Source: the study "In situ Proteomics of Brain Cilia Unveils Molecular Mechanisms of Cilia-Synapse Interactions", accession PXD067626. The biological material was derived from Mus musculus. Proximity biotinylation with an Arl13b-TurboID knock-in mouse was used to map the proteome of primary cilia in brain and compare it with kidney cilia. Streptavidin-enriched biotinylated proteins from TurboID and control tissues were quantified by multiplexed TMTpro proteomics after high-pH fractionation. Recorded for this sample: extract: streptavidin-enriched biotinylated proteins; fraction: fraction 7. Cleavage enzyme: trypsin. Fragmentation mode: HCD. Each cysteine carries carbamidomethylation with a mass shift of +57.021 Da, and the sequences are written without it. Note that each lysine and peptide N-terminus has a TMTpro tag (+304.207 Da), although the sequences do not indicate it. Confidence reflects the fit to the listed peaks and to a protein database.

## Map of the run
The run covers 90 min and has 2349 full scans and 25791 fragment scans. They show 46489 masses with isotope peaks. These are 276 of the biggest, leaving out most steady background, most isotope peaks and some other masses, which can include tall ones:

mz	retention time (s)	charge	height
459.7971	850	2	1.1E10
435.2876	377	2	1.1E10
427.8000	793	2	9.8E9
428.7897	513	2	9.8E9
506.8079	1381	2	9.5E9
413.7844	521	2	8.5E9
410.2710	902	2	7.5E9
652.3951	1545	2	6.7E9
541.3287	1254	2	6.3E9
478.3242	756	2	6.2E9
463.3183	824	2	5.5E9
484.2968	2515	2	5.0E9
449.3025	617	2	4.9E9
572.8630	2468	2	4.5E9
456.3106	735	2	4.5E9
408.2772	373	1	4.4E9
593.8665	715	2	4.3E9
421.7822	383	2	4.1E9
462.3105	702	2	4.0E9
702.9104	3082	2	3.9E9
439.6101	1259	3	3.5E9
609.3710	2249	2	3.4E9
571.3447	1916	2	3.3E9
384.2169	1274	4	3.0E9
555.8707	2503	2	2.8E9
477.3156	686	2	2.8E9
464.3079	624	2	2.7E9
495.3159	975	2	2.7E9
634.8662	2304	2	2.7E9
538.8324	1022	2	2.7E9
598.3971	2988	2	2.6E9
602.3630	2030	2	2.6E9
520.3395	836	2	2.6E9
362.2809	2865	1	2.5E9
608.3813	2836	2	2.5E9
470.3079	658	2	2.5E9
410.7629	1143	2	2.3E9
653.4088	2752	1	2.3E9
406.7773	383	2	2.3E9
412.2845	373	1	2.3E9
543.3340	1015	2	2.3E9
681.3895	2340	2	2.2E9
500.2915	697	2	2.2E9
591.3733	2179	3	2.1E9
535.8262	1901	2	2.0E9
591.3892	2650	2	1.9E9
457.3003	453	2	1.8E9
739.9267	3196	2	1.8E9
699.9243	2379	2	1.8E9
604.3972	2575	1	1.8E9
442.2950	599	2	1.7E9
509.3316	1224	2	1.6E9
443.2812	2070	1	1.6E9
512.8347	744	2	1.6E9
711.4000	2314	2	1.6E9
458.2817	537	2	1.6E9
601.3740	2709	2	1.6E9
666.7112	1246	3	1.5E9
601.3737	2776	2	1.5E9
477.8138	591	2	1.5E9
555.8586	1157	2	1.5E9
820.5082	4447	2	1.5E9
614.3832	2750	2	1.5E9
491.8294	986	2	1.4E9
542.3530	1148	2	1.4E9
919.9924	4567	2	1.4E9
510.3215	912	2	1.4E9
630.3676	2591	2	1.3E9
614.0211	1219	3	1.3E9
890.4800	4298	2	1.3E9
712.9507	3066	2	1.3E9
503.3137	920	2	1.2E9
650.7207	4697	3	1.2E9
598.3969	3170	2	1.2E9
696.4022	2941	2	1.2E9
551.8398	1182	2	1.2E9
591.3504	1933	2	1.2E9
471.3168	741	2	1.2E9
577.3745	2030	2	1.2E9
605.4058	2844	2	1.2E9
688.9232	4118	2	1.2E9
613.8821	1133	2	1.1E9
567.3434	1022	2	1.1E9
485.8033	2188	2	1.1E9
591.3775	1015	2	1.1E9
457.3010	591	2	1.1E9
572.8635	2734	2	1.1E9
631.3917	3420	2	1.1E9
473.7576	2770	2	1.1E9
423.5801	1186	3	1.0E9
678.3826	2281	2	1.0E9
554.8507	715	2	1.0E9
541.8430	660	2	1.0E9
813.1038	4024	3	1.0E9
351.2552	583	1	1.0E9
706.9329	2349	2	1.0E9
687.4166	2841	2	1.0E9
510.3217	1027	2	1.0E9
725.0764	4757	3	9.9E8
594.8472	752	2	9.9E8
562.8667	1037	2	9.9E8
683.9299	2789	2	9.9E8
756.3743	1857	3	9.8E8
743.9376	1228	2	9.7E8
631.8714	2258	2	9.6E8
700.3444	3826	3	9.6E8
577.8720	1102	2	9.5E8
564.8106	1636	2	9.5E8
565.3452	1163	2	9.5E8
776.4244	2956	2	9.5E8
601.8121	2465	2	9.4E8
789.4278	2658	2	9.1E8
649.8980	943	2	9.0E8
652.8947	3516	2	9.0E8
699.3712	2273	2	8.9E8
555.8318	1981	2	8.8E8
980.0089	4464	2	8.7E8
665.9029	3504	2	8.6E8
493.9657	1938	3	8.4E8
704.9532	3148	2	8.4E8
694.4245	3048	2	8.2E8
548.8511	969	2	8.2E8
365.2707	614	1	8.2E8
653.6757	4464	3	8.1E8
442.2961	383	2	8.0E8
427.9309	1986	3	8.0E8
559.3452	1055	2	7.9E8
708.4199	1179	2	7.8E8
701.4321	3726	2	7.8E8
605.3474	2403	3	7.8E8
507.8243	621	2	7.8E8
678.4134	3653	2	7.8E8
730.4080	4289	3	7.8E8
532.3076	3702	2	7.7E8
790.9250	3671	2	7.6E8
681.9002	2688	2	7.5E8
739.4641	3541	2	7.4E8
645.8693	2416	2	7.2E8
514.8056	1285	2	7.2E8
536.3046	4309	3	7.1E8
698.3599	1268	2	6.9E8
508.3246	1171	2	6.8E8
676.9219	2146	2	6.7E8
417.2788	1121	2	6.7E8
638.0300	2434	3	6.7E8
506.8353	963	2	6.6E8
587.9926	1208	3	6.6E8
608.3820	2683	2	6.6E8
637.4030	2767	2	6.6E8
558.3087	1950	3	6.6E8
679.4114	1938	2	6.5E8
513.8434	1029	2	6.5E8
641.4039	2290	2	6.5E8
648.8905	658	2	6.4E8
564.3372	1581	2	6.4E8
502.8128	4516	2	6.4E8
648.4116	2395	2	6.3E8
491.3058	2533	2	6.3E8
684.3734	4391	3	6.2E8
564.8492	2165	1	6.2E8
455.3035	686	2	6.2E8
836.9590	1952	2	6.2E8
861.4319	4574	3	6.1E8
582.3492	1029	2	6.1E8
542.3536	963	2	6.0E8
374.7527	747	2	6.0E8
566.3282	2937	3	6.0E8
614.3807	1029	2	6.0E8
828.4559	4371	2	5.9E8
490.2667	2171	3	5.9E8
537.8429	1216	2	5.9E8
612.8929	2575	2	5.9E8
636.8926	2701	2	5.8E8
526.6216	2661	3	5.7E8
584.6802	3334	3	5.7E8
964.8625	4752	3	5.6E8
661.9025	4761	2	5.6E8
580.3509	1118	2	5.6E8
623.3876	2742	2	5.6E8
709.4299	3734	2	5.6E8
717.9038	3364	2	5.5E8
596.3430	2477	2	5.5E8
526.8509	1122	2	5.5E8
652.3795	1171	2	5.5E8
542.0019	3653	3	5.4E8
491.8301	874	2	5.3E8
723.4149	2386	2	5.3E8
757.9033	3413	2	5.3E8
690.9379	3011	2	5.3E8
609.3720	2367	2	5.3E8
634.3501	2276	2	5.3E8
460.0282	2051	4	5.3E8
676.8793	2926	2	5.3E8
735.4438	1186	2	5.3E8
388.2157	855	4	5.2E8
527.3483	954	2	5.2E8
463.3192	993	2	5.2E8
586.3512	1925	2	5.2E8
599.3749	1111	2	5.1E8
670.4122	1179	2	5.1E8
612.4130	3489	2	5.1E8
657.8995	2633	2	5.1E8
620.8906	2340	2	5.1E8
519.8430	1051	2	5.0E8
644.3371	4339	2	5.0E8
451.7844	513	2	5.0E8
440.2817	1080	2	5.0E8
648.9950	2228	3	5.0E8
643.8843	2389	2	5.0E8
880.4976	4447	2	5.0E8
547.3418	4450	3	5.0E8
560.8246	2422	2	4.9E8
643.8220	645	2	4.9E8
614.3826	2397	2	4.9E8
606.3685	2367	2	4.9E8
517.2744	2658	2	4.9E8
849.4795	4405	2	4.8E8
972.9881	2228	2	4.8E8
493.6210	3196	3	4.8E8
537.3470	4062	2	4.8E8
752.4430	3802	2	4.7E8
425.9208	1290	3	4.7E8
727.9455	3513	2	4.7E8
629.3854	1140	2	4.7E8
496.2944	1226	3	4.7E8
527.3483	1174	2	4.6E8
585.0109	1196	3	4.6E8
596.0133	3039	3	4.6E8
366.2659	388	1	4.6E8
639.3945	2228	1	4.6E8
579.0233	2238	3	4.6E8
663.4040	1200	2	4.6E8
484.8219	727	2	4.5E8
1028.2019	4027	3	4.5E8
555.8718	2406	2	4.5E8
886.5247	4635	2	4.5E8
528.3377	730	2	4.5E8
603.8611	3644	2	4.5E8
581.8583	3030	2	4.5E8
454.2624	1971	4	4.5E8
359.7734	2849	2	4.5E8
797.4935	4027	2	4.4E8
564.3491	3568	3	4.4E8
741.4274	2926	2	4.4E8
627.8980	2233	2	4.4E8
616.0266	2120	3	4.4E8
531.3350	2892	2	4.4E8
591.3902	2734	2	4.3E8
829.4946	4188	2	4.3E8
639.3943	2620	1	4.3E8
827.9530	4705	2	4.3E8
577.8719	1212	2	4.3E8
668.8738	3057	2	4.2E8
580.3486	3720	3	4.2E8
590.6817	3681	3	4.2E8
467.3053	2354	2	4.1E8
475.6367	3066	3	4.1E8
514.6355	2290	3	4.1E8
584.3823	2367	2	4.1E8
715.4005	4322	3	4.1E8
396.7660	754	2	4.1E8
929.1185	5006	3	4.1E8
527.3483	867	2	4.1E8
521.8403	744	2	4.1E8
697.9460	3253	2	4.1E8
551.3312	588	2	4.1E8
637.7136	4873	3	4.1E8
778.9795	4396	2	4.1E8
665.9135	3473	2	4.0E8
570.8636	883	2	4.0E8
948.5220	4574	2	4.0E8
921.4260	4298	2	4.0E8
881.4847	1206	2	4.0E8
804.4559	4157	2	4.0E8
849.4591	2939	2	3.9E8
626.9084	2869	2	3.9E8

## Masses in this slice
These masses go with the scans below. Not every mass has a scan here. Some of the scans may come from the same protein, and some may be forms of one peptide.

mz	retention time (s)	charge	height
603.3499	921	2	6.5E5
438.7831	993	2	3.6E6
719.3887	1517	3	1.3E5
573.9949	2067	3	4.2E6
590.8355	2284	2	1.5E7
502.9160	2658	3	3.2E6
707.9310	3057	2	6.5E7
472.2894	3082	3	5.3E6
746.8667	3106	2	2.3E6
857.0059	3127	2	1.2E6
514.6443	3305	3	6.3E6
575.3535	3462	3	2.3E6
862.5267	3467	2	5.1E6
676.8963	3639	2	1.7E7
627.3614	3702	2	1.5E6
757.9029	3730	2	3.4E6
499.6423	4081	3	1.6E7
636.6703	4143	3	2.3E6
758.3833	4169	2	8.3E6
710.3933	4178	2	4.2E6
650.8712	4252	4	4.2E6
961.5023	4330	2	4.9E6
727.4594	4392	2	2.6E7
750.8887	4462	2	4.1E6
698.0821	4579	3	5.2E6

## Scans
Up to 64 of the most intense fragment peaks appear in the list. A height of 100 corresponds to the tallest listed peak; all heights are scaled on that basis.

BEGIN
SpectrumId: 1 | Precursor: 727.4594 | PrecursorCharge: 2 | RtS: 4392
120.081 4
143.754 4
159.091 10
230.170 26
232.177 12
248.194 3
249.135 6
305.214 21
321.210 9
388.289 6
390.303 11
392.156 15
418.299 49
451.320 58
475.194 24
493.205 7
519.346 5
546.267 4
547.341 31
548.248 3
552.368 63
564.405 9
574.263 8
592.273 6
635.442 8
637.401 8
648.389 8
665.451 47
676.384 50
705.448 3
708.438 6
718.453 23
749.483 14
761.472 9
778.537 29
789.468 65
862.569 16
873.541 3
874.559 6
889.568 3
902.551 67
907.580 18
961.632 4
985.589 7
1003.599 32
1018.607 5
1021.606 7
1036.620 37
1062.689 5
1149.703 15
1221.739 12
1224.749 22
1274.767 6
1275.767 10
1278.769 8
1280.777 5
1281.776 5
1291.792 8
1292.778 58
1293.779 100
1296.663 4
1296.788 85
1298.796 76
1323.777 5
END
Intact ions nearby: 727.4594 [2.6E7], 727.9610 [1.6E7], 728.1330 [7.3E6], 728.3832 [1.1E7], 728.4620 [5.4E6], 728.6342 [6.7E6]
Call: LEELLTK
Reliability: 90%
Alternative assignments: LEELITK - 5%
Source protein: BAG family molecular chaperone regulator 5 (Bag5, Q8CI32) (or a close relative)
Fragment ions (top candidate):
* 305.214 = whole tag
* 390.303 = a1
* 418.299 = b1
* 451.320 = y1
* 519.346 = a2
* 547.341 = b2
* 552.368 = y2
* 648.389 = a3
* 665.451 = y3
* 676.384 = b3
* 718.453 = prec-18^2+
* 761.472 = a4
* 778.537 = y4
* 789.468 = b4
* 874.559 = a5
* 889.568 = y5-18
* 902.551 = b5
* 907.580 = y5
* 985.589 = b6-18
* 1003.599 = b6
* 1018.607 = y6-18
* 1036.620 = y6

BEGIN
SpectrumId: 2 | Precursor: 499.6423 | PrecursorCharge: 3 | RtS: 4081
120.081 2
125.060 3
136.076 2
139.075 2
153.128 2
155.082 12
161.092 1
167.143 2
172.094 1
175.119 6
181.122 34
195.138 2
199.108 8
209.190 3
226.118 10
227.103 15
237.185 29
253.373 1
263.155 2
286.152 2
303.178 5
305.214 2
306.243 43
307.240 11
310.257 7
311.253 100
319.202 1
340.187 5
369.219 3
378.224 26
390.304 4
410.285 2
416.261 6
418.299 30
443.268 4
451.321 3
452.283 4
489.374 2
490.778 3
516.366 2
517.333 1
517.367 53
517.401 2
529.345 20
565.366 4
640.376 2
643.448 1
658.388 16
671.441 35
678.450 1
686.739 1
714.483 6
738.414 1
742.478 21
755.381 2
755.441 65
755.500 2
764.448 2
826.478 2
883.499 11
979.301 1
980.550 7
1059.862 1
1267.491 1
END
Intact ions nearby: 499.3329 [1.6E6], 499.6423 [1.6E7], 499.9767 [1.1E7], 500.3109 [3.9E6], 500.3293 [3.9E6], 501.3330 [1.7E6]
Call: IVPGAPELLQR
Reliability: 99%
Source protein: Chronophin (Pdxp, P60487)
Fragment ions:
* 155.082 = int(PG)
* 175.119 = y1
* 199.108 = int(PE-28)
* 226.118 = int(PGA)
* 227.103 = int(PE)
* 286.152 = y2-17
* 303.178 = y2
* 305.214 = whole tag
* 340.187 = int(PEL)
* 369.219 = y6-18^2+
* 378.224 = y6^2+
* 390.304 = a1
* 416.261 = y3
* 418.299 = b1
* 489.374 = a2
* 490.778 = y9^2+
* 517.367 = b2
* 529.345 = y4
* 640.376 = y5-18
* 643.448 = a4
* 658.388 = y5
* 671.441 = b4
* 714.483 = a5
* 738.414 = y6-17
* 742.478 = b5
* 755.441 = y6
* 826.478 = y7
* 883.499 = y8
* 980.550 = y9

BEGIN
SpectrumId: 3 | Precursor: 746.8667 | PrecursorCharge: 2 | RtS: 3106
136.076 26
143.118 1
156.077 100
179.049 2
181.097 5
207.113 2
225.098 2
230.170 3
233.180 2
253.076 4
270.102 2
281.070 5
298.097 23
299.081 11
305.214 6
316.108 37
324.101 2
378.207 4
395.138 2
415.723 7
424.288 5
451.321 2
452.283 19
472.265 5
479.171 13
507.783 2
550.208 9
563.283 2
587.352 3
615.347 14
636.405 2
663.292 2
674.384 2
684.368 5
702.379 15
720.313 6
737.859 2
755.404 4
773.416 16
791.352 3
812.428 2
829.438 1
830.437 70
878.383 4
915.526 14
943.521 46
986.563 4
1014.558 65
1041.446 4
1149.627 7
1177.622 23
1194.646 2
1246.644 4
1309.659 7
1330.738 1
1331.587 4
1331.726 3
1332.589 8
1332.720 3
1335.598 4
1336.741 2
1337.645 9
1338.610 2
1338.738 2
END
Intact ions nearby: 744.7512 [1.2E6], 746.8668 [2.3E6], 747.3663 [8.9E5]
Call: FYSAGLAYCH
Reliability: 99%
Source protein: Retinol dehydrogenase 11 (Rdh11, Q9QYF1)
Fragment ions:
* 136.076 = imm. Y
* 156.077 = y1
* 298.097 = y2-18
* 305.214 = whole tag
* 316.108 = y2
* 324.101 = int(YC)
* 395.138 = int(AYC)
* 424.288 = a1
* 452.283 = b1
* 479.171 = y3
* 550.208 = y4
* 587.352 = a2
* 615.347 = b2
* 663.292 = y5
* 674.384 = a3
* 684.368 = b3-18
* 702.379 = b3
* 720.313 = y6
* 737.859 = prec-18^2+
* 755.404 = b4-18
* 773.416 = b4
* 791.352 = y7
* 812.428 = b5-18
* 830.437 = b5
* 878.383 = y8
* 915.526 = a6
* 943.521 = b6
* 986.563 = a7
* 1014.558 = b7
* 1041.446 = y9
* 1149.627 = a8
* 1177.622 = b8
* 1309.659 = a9
* 1337.645 = b9

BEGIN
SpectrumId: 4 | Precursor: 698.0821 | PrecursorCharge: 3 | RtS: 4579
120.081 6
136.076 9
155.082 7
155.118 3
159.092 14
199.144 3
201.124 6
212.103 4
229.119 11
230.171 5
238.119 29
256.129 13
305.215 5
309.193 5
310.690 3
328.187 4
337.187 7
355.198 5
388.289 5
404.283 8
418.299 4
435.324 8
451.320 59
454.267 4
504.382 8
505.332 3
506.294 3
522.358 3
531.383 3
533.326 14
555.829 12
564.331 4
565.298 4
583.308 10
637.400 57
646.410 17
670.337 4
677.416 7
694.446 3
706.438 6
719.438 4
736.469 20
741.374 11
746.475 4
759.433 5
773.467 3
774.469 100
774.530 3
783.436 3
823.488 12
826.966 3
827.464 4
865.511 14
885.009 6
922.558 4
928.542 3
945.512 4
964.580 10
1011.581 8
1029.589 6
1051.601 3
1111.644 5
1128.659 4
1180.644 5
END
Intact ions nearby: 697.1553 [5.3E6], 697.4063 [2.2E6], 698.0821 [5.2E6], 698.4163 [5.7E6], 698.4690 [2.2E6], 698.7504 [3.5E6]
Call: VELQPGTVVEVWK
Reliability: 99%
Source protein: Beta-hexosaminidase subunit beta (Hexb, P20060)
Fragment ions:
* 155.082 = int(PG)
* 159.092 = imm. W
* 199.144 = int(VV)
* 201.124 = int(TV)
* 229.119 = int(VE)
* 238.119 = int(PGT-18)
* 256.129 = int(PGT)
* 305.215 = whole tag
* 310.690 = y2-17^2+
* 328.187 = int(VVE)
* 355.198 = int(PGTV)
* 404.283 = b1
* 451.320 = y1
* 454.267 = int(PGTVV)
* 505.332 = a2
* 533.326 = b2
* 583.308 = int(PGTVVE)
* 637.400 = y2
* 646.410 = b3
* 719.438 = y3-17
* 736.469 = y3
* 746.475 = a4
* 774.469 = b4
* 865.511 = y4
* 928.542 = b6
* 964.580 = y5
* 1011.581 = b7-18
* 1029.589 = b7
* 1128.659 = b8

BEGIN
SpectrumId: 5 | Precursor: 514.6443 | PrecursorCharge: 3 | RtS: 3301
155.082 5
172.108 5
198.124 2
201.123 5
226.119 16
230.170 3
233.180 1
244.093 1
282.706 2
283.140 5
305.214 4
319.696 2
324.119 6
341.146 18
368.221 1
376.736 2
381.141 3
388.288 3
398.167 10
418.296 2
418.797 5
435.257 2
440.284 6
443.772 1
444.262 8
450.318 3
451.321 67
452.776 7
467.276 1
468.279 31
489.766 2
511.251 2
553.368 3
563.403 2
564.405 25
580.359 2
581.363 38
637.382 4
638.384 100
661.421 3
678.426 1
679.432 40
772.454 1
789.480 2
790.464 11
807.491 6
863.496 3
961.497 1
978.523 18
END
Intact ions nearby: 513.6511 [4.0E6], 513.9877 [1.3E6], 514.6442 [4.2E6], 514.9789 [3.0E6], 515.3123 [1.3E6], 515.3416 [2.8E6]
Call: YLGPQDLK
Reliability: 99%
Source protein: Ankyrin-3 (Ank3, G5E8K5)
Fragment ions:
* 155.082 = int(GP)
* 198.124 = int(PQ-28)
* 226.119 = int(PQ)
* 244.093 = int(QD)
* 282.706 = y2^2+
* 283.140 = int(GPQ)
* 305.214 = whole tag
* 341.146 = int(PQD)
* 398.167 = int(GPQD)
* 440.284 = a1
* 443.772 = y5-18^2+
* 444.262 = y5-17^2+
* 451.321 = y1
* 452.776 = y5^2+
* 468.279 = b1
* 553.368 = a2
* 564.405 = y2
* 581.363 = b2
* 638.384 = b3
* 661.421 = y3-18
* 679.432 = y3
* 789.480 = y4-18
* 790.464 = y4-17
* 807.491 = y4
* 863.496 = b5
* 961.497 = b6-17
* 978.523 = b6

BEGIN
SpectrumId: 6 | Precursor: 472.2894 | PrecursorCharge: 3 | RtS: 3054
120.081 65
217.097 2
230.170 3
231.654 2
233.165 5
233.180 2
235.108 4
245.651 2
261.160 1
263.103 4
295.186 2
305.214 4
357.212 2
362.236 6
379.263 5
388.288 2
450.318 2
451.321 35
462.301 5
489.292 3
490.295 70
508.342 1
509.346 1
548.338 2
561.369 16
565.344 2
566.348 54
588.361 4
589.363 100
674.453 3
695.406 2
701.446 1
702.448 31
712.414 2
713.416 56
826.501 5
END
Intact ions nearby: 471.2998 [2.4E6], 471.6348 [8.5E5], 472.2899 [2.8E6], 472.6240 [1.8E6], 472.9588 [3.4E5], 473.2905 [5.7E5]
Call: GQVLFDK
Reliability: 99%
Source protein: Band 4.1-like protein 3 (Epb41l3, Q9WV92)
Fragment ions:
* 120.081 = imm. F
* 233.165 = int(LF-28)
* 235.108 = int(FD-28)
* 261.160 = int(LF)
* 263.103 = int(FD)
* 305.214 = whole tag
* 357.212 = y3^2+
* 362.236 = b1
* 451.321 = y1
* 462.301 = a2
* 490.295 = b2
* 548.338 = y2-18
* 561.369 = a3
* 566.348 = y2
* 589.363 = b3
* 674.453 = a4
* 695.406 = y3-18
* 702.448 = b4
* 713.416 = y3
* 826.501 = y4

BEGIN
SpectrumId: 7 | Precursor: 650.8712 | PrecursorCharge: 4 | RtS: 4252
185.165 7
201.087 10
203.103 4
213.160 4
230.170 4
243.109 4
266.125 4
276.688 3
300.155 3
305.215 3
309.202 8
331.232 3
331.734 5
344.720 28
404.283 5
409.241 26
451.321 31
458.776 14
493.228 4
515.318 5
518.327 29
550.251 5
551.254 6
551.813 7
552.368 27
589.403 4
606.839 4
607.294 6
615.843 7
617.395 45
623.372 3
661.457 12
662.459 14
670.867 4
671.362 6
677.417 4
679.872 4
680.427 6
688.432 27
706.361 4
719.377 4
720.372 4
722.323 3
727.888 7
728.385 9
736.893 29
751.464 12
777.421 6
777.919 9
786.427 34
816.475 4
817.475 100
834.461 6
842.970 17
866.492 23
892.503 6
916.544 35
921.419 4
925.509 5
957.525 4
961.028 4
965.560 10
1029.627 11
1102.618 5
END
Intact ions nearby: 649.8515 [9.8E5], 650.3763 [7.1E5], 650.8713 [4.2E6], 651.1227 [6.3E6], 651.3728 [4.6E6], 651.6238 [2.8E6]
Call: VNVAEVLVNQGAHVDAQTK
Reliability: 99%
Source protein: Ankyrin-3 (Ank3, G5E8K5)
Fragment ions:
* 185.165 = int(VL-28)
* 201.087 = int(AE)
* 213.160 = int(VL)
* 243.109 = int(NQ)
* 266.125 = int(GAH)
* 276.688 = y2^2+
* 300.155 = int(VAE)
* 305.215 = whole tag
* 404.283 = b1
* 451.321 = y1
* 518.327 = b2
* 551.813 = y7^2+
* 552.368 = y2
* 589.403 = a3
* 606.839 = y9-18^2+
* 615.843 = y9^2+
* 617.395 = b3
* 670.867 = y10-18^2+
* 671.362 = y10-17^2+
* 679.872 = y10^2+
* 680.427 = y3
* 688.432 = b4
* 727.888 = y11-18^2+
* 728.385 = y11-17^2+
* 736.893 = y11^2+
* 751.464 = y4
* 777.421 = y12-18^2+
* 777.919 = y12-17^2+
* 786.427 = y12^2+
* 817.475 = b5
* 834.461 = y13-17^2+
* 842.970 = y13^2+
* 866.492 = y5
* 892.503 = y14^2+
* 916.544 = b6
* 925.509 = b15^2+
* 961.028 = b16^2+
* 965.560 = y6
* 1029.627 = b7
* 1102.618 = y7

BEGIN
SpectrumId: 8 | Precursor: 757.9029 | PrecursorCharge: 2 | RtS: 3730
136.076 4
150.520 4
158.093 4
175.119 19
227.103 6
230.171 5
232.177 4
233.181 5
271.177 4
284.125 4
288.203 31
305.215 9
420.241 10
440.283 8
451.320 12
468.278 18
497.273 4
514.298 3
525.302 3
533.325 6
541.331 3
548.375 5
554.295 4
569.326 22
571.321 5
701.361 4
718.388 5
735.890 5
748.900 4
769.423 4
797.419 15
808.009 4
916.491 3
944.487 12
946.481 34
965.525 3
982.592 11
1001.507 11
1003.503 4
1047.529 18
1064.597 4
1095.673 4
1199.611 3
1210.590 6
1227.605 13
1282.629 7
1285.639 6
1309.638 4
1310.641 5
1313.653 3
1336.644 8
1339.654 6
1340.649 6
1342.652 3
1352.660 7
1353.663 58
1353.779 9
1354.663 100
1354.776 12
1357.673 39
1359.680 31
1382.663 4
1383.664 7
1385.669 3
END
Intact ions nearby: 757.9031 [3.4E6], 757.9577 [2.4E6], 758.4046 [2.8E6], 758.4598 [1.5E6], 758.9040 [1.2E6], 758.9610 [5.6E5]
Call: YTPMFGPEIR
Reliability: 99%
Source protein: Sphingomyelin phosphodiesterase 4 (Smpd4, Q6ZPR5)
Fragment ions:
* 136.076 = imm. Y
* 158.093 = y1-17
* 175.119 = y1
* 271.177 = y2-17
* 284.125 = int(GPE)
* 288.203 = y2
* 305.215 = whole tag
* 440.283 = a1
* 468.278 = b1
* 497.273 = y4-17
* 514.298 = y4
* 541.331 = a2
* 554.295 = y5-17
* 569.326 = b2
* 571.321 = y5
* 701.361 = y6-17
* 718.388 = y6
* 748.900 = prec-18^2+
* 769.423 = a4
* 797.419 = b4
* 916.491 = a5
* 944.487 = b5
* 946.481 = y8
* 1001.507 = b6
* 1047.529 = y9
* 1199.611 = a8
* 1227.605 = b8
Another precursor seems to contribute: DLPTSFVK, 2+, precursor 757.96. Ions: y1 451.320, b2 533.325, b6 965.525, y6 982.592, b7 1064.597, y7 1095.673

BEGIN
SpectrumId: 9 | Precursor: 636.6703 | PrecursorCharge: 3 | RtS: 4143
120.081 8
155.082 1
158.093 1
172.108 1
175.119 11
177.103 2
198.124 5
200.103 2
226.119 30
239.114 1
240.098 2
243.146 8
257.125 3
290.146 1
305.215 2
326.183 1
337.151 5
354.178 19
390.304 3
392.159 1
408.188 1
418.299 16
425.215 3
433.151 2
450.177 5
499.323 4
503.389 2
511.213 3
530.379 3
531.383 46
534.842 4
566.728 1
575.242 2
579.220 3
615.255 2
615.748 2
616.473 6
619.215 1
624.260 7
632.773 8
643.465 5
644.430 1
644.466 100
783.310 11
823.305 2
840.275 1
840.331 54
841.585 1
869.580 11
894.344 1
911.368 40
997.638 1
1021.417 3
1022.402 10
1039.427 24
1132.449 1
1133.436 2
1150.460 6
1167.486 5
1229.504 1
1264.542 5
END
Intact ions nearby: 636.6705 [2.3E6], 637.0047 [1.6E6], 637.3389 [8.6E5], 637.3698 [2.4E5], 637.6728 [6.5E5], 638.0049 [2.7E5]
Call: LLLPQQAGFGECDR
Reliability: 99%
Source protein: Endonuclease domain-containing 1 protein (Endod1, Q8C522)
Fragment ions:
* 120.081 = imm. F
* 158.093 = y1-17
* 172.108 = int(QA-28)
* 175.119 = y1
* 198.124 = int(PQ-28)
* 200.103 = int(QA)
* 226.119 = int(PQ)
* 257.125 = int(QQ)
* 290.146 = y2
* 305.215 = whole tag
* 354.178 = int(PQQ)
* 390.304 = a1
* 392.159 = y6^2+
* 418.299 = b1
* 425.215 = int(PQQA)
* 433.151 = y3-17
* 450.177 = y3
* 503.389 = a2
* 511.213 = y9-18^2+
* 531.383 = b2
* 575.242 = y10-18^2+
* 579.220 = y4
* 616.473 = a3
* 619.215 = y5-17
* 624.260 = y11-17^2+
* 632.773 = y11^2+
* 644.466 = b3
* 783.310 = y6
* 823.305 = y7-17
* 840.331 = y7
* 841.585 = a5
* 869.580 = b5
* 894.344 = y8-17
* 911.368 = y8
* 997.638 = b6
* 1021.417 = y9-18
* 1022.402 = y9-17
* 1039.427 = y9
* 1150.460 = y10-17
* 1167.486 = y10
* 1264.542 = y11

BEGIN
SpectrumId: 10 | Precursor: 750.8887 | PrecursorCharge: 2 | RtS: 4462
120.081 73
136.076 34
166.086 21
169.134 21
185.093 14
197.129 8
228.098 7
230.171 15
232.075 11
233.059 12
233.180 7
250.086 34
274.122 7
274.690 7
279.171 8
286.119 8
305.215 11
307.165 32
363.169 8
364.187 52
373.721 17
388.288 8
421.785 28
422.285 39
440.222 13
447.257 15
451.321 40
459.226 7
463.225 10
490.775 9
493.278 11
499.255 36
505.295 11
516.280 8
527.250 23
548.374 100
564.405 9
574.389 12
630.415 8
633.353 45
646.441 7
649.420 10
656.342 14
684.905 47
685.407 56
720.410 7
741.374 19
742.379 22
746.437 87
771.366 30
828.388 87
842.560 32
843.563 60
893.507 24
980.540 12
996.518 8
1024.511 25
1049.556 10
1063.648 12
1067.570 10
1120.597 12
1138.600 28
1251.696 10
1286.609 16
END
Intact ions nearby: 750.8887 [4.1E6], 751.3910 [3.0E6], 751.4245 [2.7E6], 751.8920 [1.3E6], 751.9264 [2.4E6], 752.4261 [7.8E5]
Call: AEQLFSSALCA
Reliability: 99%
Source protein: Chronophin (Pdxp, P60487)
Fragment ions:
* 120.081 = imm. F
* 232.075 = y2-18
* 250.086 = y2
* 305.215 = whole tag
* 363.169 = y3
* 505.295 = b2
* 633.353 = b3
* 742.379 = prec-17^2+
* 746.437 = b4
* 893.507 = b5
* 980.540 = b6
* 1049.556 = b7-18
* 1067.570 = b7
* 1120.597 = b8-18
* 1138.600 = b8
* 1251.696 = b9

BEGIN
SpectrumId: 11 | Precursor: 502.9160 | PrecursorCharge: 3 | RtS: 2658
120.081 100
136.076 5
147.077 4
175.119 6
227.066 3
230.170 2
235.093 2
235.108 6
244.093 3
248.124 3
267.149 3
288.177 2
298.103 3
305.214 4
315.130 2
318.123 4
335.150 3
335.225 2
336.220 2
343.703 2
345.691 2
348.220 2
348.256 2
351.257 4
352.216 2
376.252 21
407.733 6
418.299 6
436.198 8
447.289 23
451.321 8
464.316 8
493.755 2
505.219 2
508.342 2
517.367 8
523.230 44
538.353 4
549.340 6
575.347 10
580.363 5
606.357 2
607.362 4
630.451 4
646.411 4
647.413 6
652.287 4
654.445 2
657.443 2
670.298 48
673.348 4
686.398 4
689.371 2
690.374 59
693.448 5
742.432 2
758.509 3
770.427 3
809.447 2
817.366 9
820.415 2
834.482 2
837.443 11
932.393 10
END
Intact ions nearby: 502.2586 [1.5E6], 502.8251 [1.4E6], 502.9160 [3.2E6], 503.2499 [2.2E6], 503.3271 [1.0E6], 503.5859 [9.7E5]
Call: AAQDFFSTCR
Reliability: 99%
Source protein: Uroporphyrinogen decarboxylase (Urod, P70697)
Fragment ions:
* 120.081 = imm. F
* 175.119 = y1
* 235.108 = int(FS)
* 244.093 = int(QD)
* 305.214 = whole tag
* 315.130 = int(AQD)
* 318.123 = y2-17
* 335.150 = y2
* 348.256 = a1
* 376.252 = b1
* 436.198 = y3
* 447.289 = b2
* 505.219 = y4-18
* 523.230 = y4
* 575.347 = b3
* 652.287 = y5-18
* 670.298 = y5
* 673.348 = b4-17
* 690.374 = b4
* 809.447 = a5
* 817.366 = y6
* 820.415 = b5-17
* 837.443 = b5
* 932.393 = y7

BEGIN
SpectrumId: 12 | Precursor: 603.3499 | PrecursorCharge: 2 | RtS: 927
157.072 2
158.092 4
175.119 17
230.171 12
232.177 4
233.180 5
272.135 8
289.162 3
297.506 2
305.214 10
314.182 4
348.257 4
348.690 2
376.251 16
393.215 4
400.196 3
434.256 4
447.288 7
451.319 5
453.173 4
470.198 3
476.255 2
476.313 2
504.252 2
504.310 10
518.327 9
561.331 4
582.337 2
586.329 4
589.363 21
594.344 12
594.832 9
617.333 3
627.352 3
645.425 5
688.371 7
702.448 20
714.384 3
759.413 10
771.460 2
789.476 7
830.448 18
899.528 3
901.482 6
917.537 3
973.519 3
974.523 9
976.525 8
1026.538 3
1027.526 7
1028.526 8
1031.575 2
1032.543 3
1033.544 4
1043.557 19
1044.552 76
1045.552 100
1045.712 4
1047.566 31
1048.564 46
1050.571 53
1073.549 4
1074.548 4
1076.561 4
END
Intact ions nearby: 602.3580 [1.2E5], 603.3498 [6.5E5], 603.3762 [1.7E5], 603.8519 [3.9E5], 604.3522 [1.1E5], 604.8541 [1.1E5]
Call: AAAALSQNR
Reliability: 99%
Source protein: Dolichyl-diphosphooligosaccharide--protein glycosyltransferase subunit 2 (Rpn2, Q9DBG6)
Fragment ions:
* 158.092 = y1-17
* 175.119 = y1
* 272.135 = y2-17
* 289.162 = y2
* 305.214 = whole tag
* 348.257 = a1
* 376.251 = b1
* 400.196 = y3-17
* 447.288 = b2
* 504.252 = y4
* 518.327 = b3
* 589.363 = b4
* 594.344 = prec-18^2+
* 594.832 = prec-17^2+
* 617.333 = y5
* 688.371 = y6
* 702.448 = b5
* 759.413 = y7
* 771.460 = b6-18
* 789.476 = b6
* 830.448 = y8
* 899.528 = b7-18
* 917.537 = b7
* 1031.575 = b8

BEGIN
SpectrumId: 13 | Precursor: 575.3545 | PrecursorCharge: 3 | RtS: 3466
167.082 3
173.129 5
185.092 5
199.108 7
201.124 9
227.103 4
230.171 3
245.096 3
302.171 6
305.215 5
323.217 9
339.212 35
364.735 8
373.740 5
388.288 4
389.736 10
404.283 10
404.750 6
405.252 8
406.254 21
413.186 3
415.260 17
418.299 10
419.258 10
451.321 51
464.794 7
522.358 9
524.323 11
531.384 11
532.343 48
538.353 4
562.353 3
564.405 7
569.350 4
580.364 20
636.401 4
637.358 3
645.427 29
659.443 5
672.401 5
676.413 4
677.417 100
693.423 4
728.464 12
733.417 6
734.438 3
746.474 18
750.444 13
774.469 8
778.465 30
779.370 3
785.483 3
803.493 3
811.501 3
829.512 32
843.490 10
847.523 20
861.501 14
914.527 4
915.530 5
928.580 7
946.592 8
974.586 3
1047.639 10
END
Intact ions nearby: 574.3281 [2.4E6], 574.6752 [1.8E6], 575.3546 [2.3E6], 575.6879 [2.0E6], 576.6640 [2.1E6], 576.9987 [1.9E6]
Call: NLITTVTPEK
Reliability: 99%
Source protein: Band 4.1-like protein 3 (Epb41l3, Q9WV92)
Fragment ions:
* 173.129 = int(TV-28)
* 199.108 = int(TP)
* 201.124 = int(TV)
* 227.103 = int(PE)
* 302.171 = int(TTV)
* 305.215 = whole tag
* 339.212 = y3^2+
* 389.736 = y4^2+
* 419.258 = b1
* 451.321 = y1
* 532.343 = b2
* 562.353 = y2-18
* 569.350 = prec-18^3+
* 580.364 = y2
* 645.427 = b3
* 677.417 = y3
* 728.464 = b4-18
* 746.474 = b4
* 778.465 = y4
* 829.512 = b5-18
* 847.523 = b5
* 928.580 = b6-18
* 946.592 = b6
* 1047.639 = b7

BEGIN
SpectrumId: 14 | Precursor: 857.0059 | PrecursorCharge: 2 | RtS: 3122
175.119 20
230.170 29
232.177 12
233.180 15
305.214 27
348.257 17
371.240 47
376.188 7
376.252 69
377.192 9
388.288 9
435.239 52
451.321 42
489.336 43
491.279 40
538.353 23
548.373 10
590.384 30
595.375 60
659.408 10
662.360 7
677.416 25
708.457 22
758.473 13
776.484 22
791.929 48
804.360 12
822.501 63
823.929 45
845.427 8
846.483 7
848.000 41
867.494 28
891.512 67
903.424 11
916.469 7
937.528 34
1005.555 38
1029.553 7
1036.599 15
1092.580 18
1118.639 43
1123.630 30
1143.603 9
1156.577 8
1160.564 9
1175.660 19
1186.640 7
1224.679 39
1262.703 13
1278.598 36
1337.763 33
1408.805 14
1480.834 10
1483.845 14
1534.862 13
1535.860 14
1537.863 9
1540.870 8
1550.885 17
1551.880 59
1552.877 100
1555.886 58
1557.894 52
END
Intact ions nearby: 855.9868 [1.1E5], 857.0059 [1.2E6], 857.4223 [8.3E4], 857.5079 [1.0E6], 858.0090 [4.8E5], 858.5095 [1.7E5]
Call: ALTSVDNLGSK
Reliability: 99%
Source protein: Endonuclease domain-containing 1 protein (Endod1, Q8C522)
Fragment ions:
* 305.214 = whole tag
* 348.257 = a1
* 376.252 = b1
* 451.321 = y1
* 489.336 = b2
* 538.353 = y2
* 590.384 = b3
* 595.375 = y3
* 659.408 = b4-18
* 677.416 = b4
* 708.457 = y4
* 758.473 = b5-18
* 776.484 = b5
* 822.501 = y5
* 848.000 = prec-18^2+
* 891.512 = b6
* 937.528 = y6
* 1005.555 = b7
* 1036.599 = y7
* 1118.639 = b8
* 1123.630 = y8
* 1175.660 = b9
* 1224.679 = y9
* 1262.703 = b10
* 1337.763 = y10

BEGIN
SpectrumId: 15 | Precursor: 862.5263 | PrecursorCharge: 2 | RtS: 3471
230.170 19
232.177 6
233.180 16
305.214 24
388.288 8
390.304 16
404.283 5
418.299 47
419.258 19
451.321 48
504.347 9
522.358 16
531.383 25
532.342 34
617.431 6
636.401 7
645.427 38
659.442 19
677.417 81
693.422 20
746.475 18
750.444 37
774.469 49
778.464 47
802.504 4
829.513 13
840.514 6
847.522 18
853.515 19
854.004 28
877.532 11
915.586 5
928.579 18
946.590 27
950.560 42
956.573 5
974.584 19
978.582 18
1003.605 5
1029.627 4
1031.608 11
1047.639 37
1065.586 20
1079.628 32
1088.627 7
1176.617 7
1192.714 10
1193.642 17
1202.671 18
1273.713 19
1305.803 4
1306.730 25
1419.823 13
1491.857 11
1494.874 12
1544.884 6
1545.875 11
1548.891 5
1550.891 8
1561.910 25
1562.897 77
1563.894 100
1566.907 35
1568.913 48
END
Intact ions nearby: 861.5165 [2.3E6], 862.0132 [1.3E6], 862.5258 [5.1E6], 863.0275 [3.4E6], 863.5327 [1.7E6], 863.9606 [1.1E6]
The same neutral mass as scan 13, at another charge and at about the same time. Shared peaks include scan 13's b3, b4, b5, b6, b7, y1, y3 and y4.
Call: NLITTVTPEK
Reliability: 99%
Source protein: Band 4.1-like protein 3 (Epb41l3, Q9WV92)
Fragment ions:
* 305.214 = whole tag
* 419.258 = b1
* 451.321 = y1
* 504.347 = a2
* 532.342 = b2
* 617.431 = a3
* 645.427 = b3
* 677.417 = y3
* 746.475 = b4
* 778.464 = y4
* 829.513 = b5-18
* 847.522 = b5
* 853.515 = prec-18^2+
* 877.532 = y5
* 928.579 = b6-18
* 946.590 = b6
* 978.582 = y6
* 1029.627 = b7-18
* 1047.639 = b7
* 1079.628 = y7
* 1192.714 = y8
* 1305.803 = y9

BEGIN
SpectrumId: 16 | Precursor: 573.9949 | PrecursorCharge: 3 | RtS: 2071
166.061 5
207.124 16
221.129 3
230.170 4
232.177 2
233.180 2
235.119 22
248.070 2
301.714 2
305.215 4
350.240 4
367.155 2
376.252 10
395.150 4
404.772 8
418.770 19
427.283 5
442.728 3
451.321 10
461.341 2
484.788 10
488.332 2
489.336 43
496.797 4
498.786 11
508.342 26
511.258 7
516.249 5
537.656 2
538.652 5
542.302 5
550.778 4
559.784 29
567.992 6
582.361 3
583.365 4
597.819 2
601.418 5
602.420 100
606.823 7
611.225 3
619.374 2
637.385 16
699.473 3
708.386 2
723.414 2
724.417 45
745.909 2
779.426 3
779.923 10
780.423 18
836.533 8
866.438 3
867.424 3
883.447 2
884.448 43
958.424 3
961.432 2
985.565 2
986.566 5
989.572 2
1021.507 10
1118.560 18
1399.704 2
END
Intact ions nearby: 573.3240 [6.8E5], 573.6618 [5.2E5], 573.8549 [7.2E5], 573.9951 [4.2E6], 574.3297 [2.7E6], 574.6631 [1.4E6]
Call: ALIPHCSEGK
Reliability: 99%
Source protein: Endonuclease domain-containing 1 protein (Endod1, Q8C522)
Fragment ions:
* 207.124 = int(PH-28)
* 235.119 = int(PH)
* 248.070 = int(CS)
* 305.215 = whole tag
* 376.252 = b1
* 395.150 = int(PHC)
* 418.770 = b5^2+
* 442.728 = y5^2+
* 451.321 = y1
* 461.341 = a2
* 489.336 = b2
* 498.786 = b6^2+
* 508.342 = y2
* 511.258 = y6^2+
* 542.302 = b7^2+
* 550.778 = y7-18^2+
* 559.784 = y7^2+
* 567.992 = prec-18^3+
* 597.819 = b8-18^2+
* 602.420 = b3
* 606.823 = b8^2+
* 611.225 = int(PHCSE)
* 619.374 = y3-18
* 637.385 = y3
* 699.473 = b4
* 724.417 = y4
* 836.533 = b5
* 866.438 = y5-18
* 867.424 = y5-17
* 884.448 = y5
* 1021.507 = y6
* 1118.560 = y7

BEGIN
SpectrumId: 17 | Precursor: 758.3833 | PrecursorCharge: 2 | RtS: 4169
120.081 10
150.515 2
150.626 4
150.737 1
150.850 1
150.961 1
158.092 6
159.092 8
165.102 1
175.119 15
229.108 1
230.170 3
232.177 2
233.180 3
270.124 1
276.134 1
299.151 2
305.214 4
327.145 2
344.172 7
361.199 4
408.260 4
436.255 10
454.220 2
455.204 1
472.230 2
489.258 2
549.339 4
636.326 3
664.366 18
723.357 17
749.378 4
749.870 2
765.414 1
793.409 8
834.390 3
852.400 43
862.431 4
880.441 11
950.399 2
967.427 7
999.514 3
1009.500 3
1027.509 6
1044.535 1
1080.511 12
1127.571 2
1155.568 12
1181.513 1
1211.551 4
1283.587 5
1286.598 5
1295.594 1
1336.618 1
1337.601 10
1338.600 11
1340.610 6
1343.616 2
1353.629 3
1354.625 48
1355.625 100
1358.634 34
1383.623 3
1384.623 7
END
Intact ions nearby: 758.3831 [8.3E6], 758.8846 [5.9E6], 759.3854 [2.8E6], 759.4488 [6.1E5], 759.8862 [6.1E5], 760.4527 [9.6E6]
Call: MLDESFQWR
Reliability: 99%
Source protein: Motile sperm domain-containing protein 2 (Mospd2, Q9CWP6)
Fragment ions:
* 120.081 = imm. F
* 158.092 = y1-17
* 159.092 = imm. W
* 175.119 = y1
* 276.134 = int(FQ)
* 305.214 = whole tag
* 344.172 = y2-17
* 361.199 = y2
* 408.260 = a1
* 436.255 = b1
* 472.230 = y3-17
* 489.258 = y3
* 549.339 = b2
* 636.326 = y4
* 664.366 = b3
* 723.357 = y5
* 749.378 = prec-18^2+
* 749.870 = prec-17^2+
* 765.414 = a4
* 793.409 = b4
* 834.390 = y6-18
* 852.400 = y6
* 862.431 = b5-18
* 880.441 = b5
* 950.399 = y7-17
* 967.427 = y7
* 999.514 = a6
* 1009.500 = b6-18
* 1027.509 = b6
* 1080.511 = y8
* 1127.571 = a7
* 1155.568 = b7

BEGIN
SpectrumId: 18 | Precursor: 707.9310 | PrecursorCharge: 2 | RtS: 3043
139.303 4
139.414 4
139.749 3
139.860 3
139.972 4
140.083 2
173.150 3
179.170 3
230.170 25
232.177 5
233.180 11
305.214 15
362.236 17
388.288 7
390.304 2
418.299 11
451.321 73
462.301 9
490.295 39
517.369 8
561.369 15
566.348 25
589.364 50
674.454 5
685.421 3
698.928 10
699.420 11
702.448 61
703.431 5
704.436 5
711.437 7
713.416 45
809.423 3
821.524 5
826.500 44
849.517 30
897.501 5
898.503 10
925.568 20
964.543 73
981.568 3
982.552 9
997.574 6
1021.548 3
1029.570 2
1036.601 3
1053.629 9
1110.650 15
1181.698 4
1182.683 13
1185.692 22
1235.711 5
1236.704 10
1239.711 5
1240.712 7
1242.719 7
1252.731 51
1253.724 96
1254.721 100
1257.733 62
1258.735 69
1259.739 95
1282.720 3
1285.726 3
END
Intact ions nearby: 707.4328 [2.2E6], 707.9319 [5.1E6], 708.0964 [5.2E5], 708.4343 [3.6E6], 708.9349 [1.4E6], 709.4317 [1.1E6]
The same neutral mass as scan 6, in a different charge state and at about the same time. Recurring here: scan 6's b1, b2, b3, b4, y1, y2, y3 and y4.
Call: GQVLFDK
Reliability: 99%
Source protein: Band 4.1-like protein 3 (Epb41l3, Q9WV92)
Fragment ions:
* 305.214 = whole tag
* 362.236 = b1
* 451.321 = y1
* 462.301 = a2
* 490.295 = b2
* 561.369 = a3
* 566.348 = y2
* 589.364 = b3
* 674.454 = a4
* 685.421 = b4-17
* 698.928 = prec-18^2+
* 699.420 = prec-17^2+
* 702.448 = b4
* 713.416 = y3
* 821.524 = a5
* 826.500 = y4
* 849.517 = b5
* 925.568 = y5
* 964.543 = b6
* 1036.601 = y6-17
* 1053.629 = y6

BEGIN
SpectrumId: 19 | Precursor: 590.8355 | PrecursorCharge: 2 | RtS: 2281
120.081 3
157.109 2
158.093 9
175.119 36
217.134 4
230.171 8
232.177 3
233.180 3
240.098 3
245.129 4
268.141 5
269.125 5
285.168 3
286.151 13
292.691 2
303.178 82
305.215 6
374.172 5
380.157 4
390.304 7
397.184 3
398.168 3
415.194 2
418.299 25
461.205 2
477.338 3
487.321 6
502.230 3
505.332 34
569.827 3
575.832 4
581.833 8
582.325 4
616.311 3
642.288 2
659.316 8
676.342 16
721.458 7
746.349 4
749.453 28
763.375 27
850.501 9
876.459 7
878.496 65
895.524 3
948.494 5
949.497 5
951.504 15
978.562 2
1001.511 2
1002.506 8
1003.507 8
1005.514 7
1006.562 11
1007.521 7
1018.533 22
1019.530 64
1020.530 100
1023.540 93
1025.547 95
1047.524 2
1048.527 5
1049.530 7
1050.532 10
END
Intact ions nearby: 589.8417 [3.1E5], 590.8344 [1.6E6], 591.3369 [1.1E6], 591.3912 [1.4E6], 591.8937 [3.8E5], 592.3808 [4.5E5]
Call: LSPFEQR
Reliability: 98%
Source protein: Cytochrome b-c1 complex subunit 8 (Uqcrq, Q9CQ69)
Fragment ions:
* 120.081 = imm. F
* 157.109 = y1-18
* 158.093 = y1-17
* 175.119 = y1
* 217.134 = int(PF-28)
* 245.129 = int(PF)
* 285.168 = y2-18
* 286.151 = y2-17
* 303.178 = y2
* 305.215 = whole tag
* 374.172 = int(PFE)
* 390.304 = a1
* 415.194 = y3-17
* 418.299 = b1
* 461.205 = int(SPFE)
* 477.338 = a2
* 487.321 = b2-18
* 502.230 = int(PFEQ)
* 505.332 = b2
* 581.833 = prec-18^2+
* 582.325 = prec-17^2+
* 659.316 = y5-17
* 676.342 = y5
* 721.458 = a4
* 746.349 = y6-17
* 749.453 = b4
* 763.375 = y6
* 850.501 = a5
* 878.496 = b5
* 978.562 = a6
* 1006.562 = b6

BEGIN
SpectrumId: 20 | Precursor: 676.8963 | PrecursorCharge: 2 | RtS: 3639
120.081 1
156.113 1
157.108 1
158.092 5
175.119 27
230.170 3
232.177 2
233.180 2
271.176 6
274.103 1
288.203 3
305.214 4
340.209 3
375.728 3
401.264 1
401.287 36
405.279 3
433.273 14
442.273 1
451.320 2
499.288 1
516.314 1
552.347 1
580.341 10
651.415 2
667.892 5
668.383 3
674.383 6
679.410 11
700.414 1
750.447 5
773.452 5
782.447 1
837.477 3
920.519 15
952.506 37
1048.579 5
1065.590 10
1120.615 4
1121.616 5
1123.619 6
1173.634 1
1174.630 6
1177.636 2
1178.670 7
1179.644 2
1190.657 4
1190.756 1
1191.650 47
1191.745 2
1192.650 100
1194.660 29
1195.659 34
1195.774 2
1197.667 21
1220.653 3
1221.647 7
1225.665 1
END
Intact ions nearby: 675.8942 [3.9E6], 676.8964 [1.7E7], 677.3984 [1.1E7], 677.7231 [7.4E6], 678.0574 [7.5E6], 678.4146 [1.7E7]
Call: QFVASDILR
Reliability: 99%
Source protein: DnaJ homolog subfamily C member 7 (Dnajc7, Q9QYI3)
Fragment ions:
* 120.081 = imm. F
* 157.108 = y1-18
* 158.092 = y1-17
* 175.119 = y1
* 271.176 = y2-17
* 274.103 = int(ASD)
* 288.203 = y2
* 305.214 = whole tag
* 401.287 = y3
* 405.279 = a1
* 433.273 = b1
* 499.288 = y4-17
* 516.314 = y4
* 552.347 = a2
* 580.341 = b2
* 651.415 = a3
* 667.892 = prec-18^2+
* 668.383 = prec-17^2+
* 674.383 = y6
* 679.410 = b3
* 750.447 = b4
* 773.452 = y7
* 837.477 = b5
* 920.519 = y8
* 952.506 = b6
* 1065.590 = b7
* 1178.670 = b8

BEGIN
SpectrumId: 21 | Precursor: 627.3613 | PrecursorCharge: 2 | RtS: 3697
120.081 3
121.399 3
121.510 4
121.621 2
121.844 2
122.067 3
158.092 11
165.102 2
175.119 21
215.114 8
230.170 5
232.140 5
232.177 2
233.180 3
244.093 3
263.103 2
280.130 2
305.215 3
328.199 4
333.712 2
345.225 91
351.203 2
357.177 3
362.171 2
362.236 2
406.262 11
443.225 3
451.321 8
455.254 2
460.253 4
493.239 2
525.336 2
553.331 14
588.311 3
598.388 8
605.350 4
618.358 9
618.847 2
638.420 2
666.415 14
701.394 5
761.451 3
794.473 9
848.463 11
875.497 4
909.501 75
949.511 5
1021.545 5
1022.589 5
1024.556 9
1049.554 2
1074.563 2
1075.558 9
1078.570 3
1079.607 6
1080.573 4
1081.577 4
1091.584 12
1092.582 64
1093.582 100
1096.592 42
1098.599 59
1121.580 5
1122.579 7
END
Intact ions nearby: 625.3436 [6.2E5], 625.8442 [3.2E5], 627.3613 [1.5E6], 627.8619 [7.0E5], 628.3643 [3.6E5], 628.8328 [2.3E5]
Call: TFLQDLGR
Reliability: 99%
Source protein: Etoposide-induced protein 2.4 (Ei24, Q61070)
Fragment ions:
* 120.081 = imm. F
* 158.092 = y1-17
* 175.119 = y1
* 215.114 = y2-17
* 232.140 = y2
* 244.093 = int(QD)
* 305.215 = whole tag
* 328.199 = y3-17
* 345.225 = y3
* 351.203 = y6^2+
* 357.177 = int(LQD)
* 406.262 = b1
* 443.225 = y4-17
* 460.253 = y4
* 525.336 = a2
* 553.331 = b2
* 588.311 = y5
* 618.358 = prec-18^2+
* 618.847 = prec-17^2+
* 638.420 = a3
* 666.415 = b3
* 701.394 = y6
* 794.473 = b4
* 848.463 = y7
* 909.501 = b5
* 1022.589 = b6
* 1079.607 = b7

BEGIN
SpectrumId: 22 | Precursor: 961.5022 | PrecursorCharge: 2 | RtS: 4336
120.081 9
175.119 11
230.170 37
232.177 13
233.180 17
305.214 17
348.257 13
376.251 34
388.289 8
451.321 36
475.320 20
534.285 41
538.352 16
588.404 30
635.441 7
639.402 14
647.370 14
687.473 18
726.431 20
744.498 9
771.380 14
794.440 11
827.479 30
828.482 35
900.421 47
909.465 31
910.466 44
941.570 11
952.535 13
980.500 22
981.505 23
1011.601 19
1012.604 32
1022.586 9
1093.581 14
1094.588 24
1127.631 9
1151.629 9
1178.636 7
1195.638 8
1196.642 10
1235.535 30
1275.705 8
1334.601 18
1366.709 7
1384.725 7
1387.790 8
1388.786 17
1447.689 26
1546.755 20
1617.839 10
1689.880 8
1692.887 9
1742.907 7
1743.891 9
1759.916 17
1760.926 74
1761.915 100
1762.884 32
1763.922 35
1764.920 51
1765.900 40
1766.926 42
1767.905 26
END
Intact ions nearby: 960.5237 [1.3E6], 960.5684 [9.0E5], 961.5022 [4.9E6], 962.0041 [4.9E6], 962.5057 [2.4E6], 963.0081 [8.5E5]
Call: AVLVGYDEQFSFSR
Reliability: 99%
Source protein: Chronophin (Pdxp, P60487)
Fragment ions:
* 120.081 = imm. F
* 175.119 = y1
* 305.214 = whole tag
* 348.257 = a1
* 376.251 = b1
* 475.320 = b2
* 588.404 = b3
* 687.473 = b4
* 744.498 = b5
* 771.380 = y6
* 900.421 = y7
* 1022.586 = b7
* 1151.629 = b8
* 1235.535 = y10
* 1334.601 = y11
* 1447.689 = y12
* 1546.755 = y13

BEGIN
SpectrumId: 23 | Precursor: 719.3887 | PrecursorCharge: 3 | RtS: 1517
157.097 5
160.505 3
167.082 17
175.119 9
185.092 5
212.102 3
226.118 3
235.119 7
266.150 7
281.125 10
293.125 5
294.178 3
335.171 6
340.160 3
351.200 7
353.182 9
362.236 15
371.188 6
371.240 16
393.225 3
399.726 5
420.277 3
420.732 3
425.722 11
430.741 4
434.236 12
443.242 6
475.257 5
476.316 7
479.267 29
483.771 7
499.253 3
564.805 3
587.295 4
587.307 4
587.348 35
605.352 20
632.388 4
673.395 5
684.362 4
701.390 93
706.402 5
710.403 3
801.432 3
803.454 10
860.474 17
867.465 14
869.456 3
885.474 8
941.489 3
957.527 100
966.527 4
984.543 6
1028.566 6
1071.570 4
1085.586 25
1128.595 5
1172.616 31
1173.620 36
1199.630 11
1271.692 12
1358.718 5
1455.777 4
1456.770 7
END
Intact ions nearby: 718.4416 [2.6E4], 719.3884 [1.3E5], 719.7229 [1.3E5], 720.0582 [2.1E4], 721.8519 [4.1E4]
Call: GPQNPSVSGAPGPTPHPVR
Reliability: 99%
Source protein: Fibroblast growth factor receptor substrate 3 (Frs3, Q91WJ0)
Fragment ions:
* 157.097 = int(PS-28)
* 167.082 = int(PS-18)
* 175.119 = y1
* 185.092 = int(PS)
* 212.102 = int(NP)
* 226.118 = int(PQ)
* 235.119 = int(PH)
* 340.160 = int(PQN)
* 353.182 = int(PGPT)
* 362.236 = b1
* 371.240 = y3
* 393.225 = y7-18^2+
* 430.741 = y8^2+
* 479.267 = y9^2+
* 499.253 = int(PSVSGA)
* 587.295 = int(PGPTPH)
* 587.348 = b3
* 605.352 = y5
* 673.395 = a4
* 684.362 = b4-17
* 701.390 = b4
* 706.402 = y6
* 803.454 = y7
* 860.474 = y8
* 867.465 = b6-18
* 885.474 = b6
* 957.527 = y9
* 966.527 = b7-18
* 984.543 = b7
* 1028.566 = y10
* 1071.570 = b8
* 1085.586 = y11
* 1128.595 = b9
* 1172.616 = y12
* 1173.620 = y12 M+1
* 1199.630 = b10
* 1271.692 = y13
* 1358.718 = y14
* 1455.777 = y15

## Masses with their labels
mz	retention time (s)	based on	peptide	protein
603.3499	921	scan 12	AAAALSQNR	Rpn2
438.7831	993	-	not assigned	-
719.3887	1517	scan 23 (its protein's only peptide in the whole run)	GPQNPSVSGAPGPTPHPVR	Frs3 (rests on one peptide)
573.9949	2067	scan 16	ALIPHCSEGK	Endod1
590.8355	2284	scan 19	LSPFEQR	Uqcrq
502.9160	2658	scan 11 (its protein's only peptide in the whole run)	AAQDFFSTCR	Urod (rests on one peptide)
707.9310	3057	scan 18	GQVLFDK	Epb41l3
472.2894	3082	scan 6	GQVLFDK	Epb41l3
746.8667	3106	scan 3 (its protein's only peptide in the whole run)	FYSAGLAYCH	Rdh11 (rests on one peptide)
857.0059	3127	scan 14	ALTSVDNLGSK	Endod1
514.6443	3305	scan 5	YLGPQDLK	Ank3
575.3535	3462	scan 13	NLITTVTPEK	Epb41l3
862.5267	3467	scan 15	NLITTVTPEK	Epb41l3
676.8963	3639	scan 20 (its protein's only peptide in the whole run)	QFVASDILR	Dnajc7 (rests on one peptide)
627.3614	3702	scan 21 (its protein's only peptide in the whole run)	TFLQDLGR	Ei24 (rests on one peptide)
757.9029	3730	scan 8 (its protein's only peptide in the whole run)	YTPMFGPEIR	Smpd4 (rests on one peptide)
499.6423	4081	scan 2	IVPGAPELLQR	Pdxp
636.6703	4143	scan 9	LLLPQQAGFGECDR	Endod1
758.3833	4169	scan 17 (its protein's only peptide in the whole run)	MLDESFQWR	Mospd2 (rests on one peptide)
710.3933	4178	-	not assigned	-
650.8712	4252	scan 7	VNVAEVLVNQGAHVDAQTK	Ank3
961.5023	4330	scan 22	AVLVGYDEQFSFSR	Pdxp
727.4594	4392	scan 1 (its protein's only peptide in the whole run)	LEELLTK	Bag5 (or a close relative) (rests on one peptide)
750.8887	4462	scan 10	AEQLFSSALCA	Pdxp
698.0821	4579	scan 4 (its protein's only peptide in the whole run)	VELQPGTVVEVWK	Hexb (rests on one peptide)

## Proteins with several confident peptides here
- Scans 2, 10 and 22: 3 peptides of Chronophin (Pdxp, P60487). These scans cover residues 36-46, 82-92 and 141-154 of its 292 residues.
- Scans 5 and 7: 2 peptides of Ankyrin-3 (Ank3, G5E8K5). These scans cover residues 693-711 and 884-891 of its 1961 residues.
- Scans 6, 13, 15 and 18: 2 peptides of Band 4.1-like protein 3 (Epb41l3, Q9WV92). These scans cover residues 140-146 and 489-498 of its 929 residues.
- Scans 9, 14 and 16: 3 peptides of Endonuclease domain-containing 1 protein (Endod1, Q8C522). These scans cover residues 23-36, 117-127 and 185-194 of its 501 residues.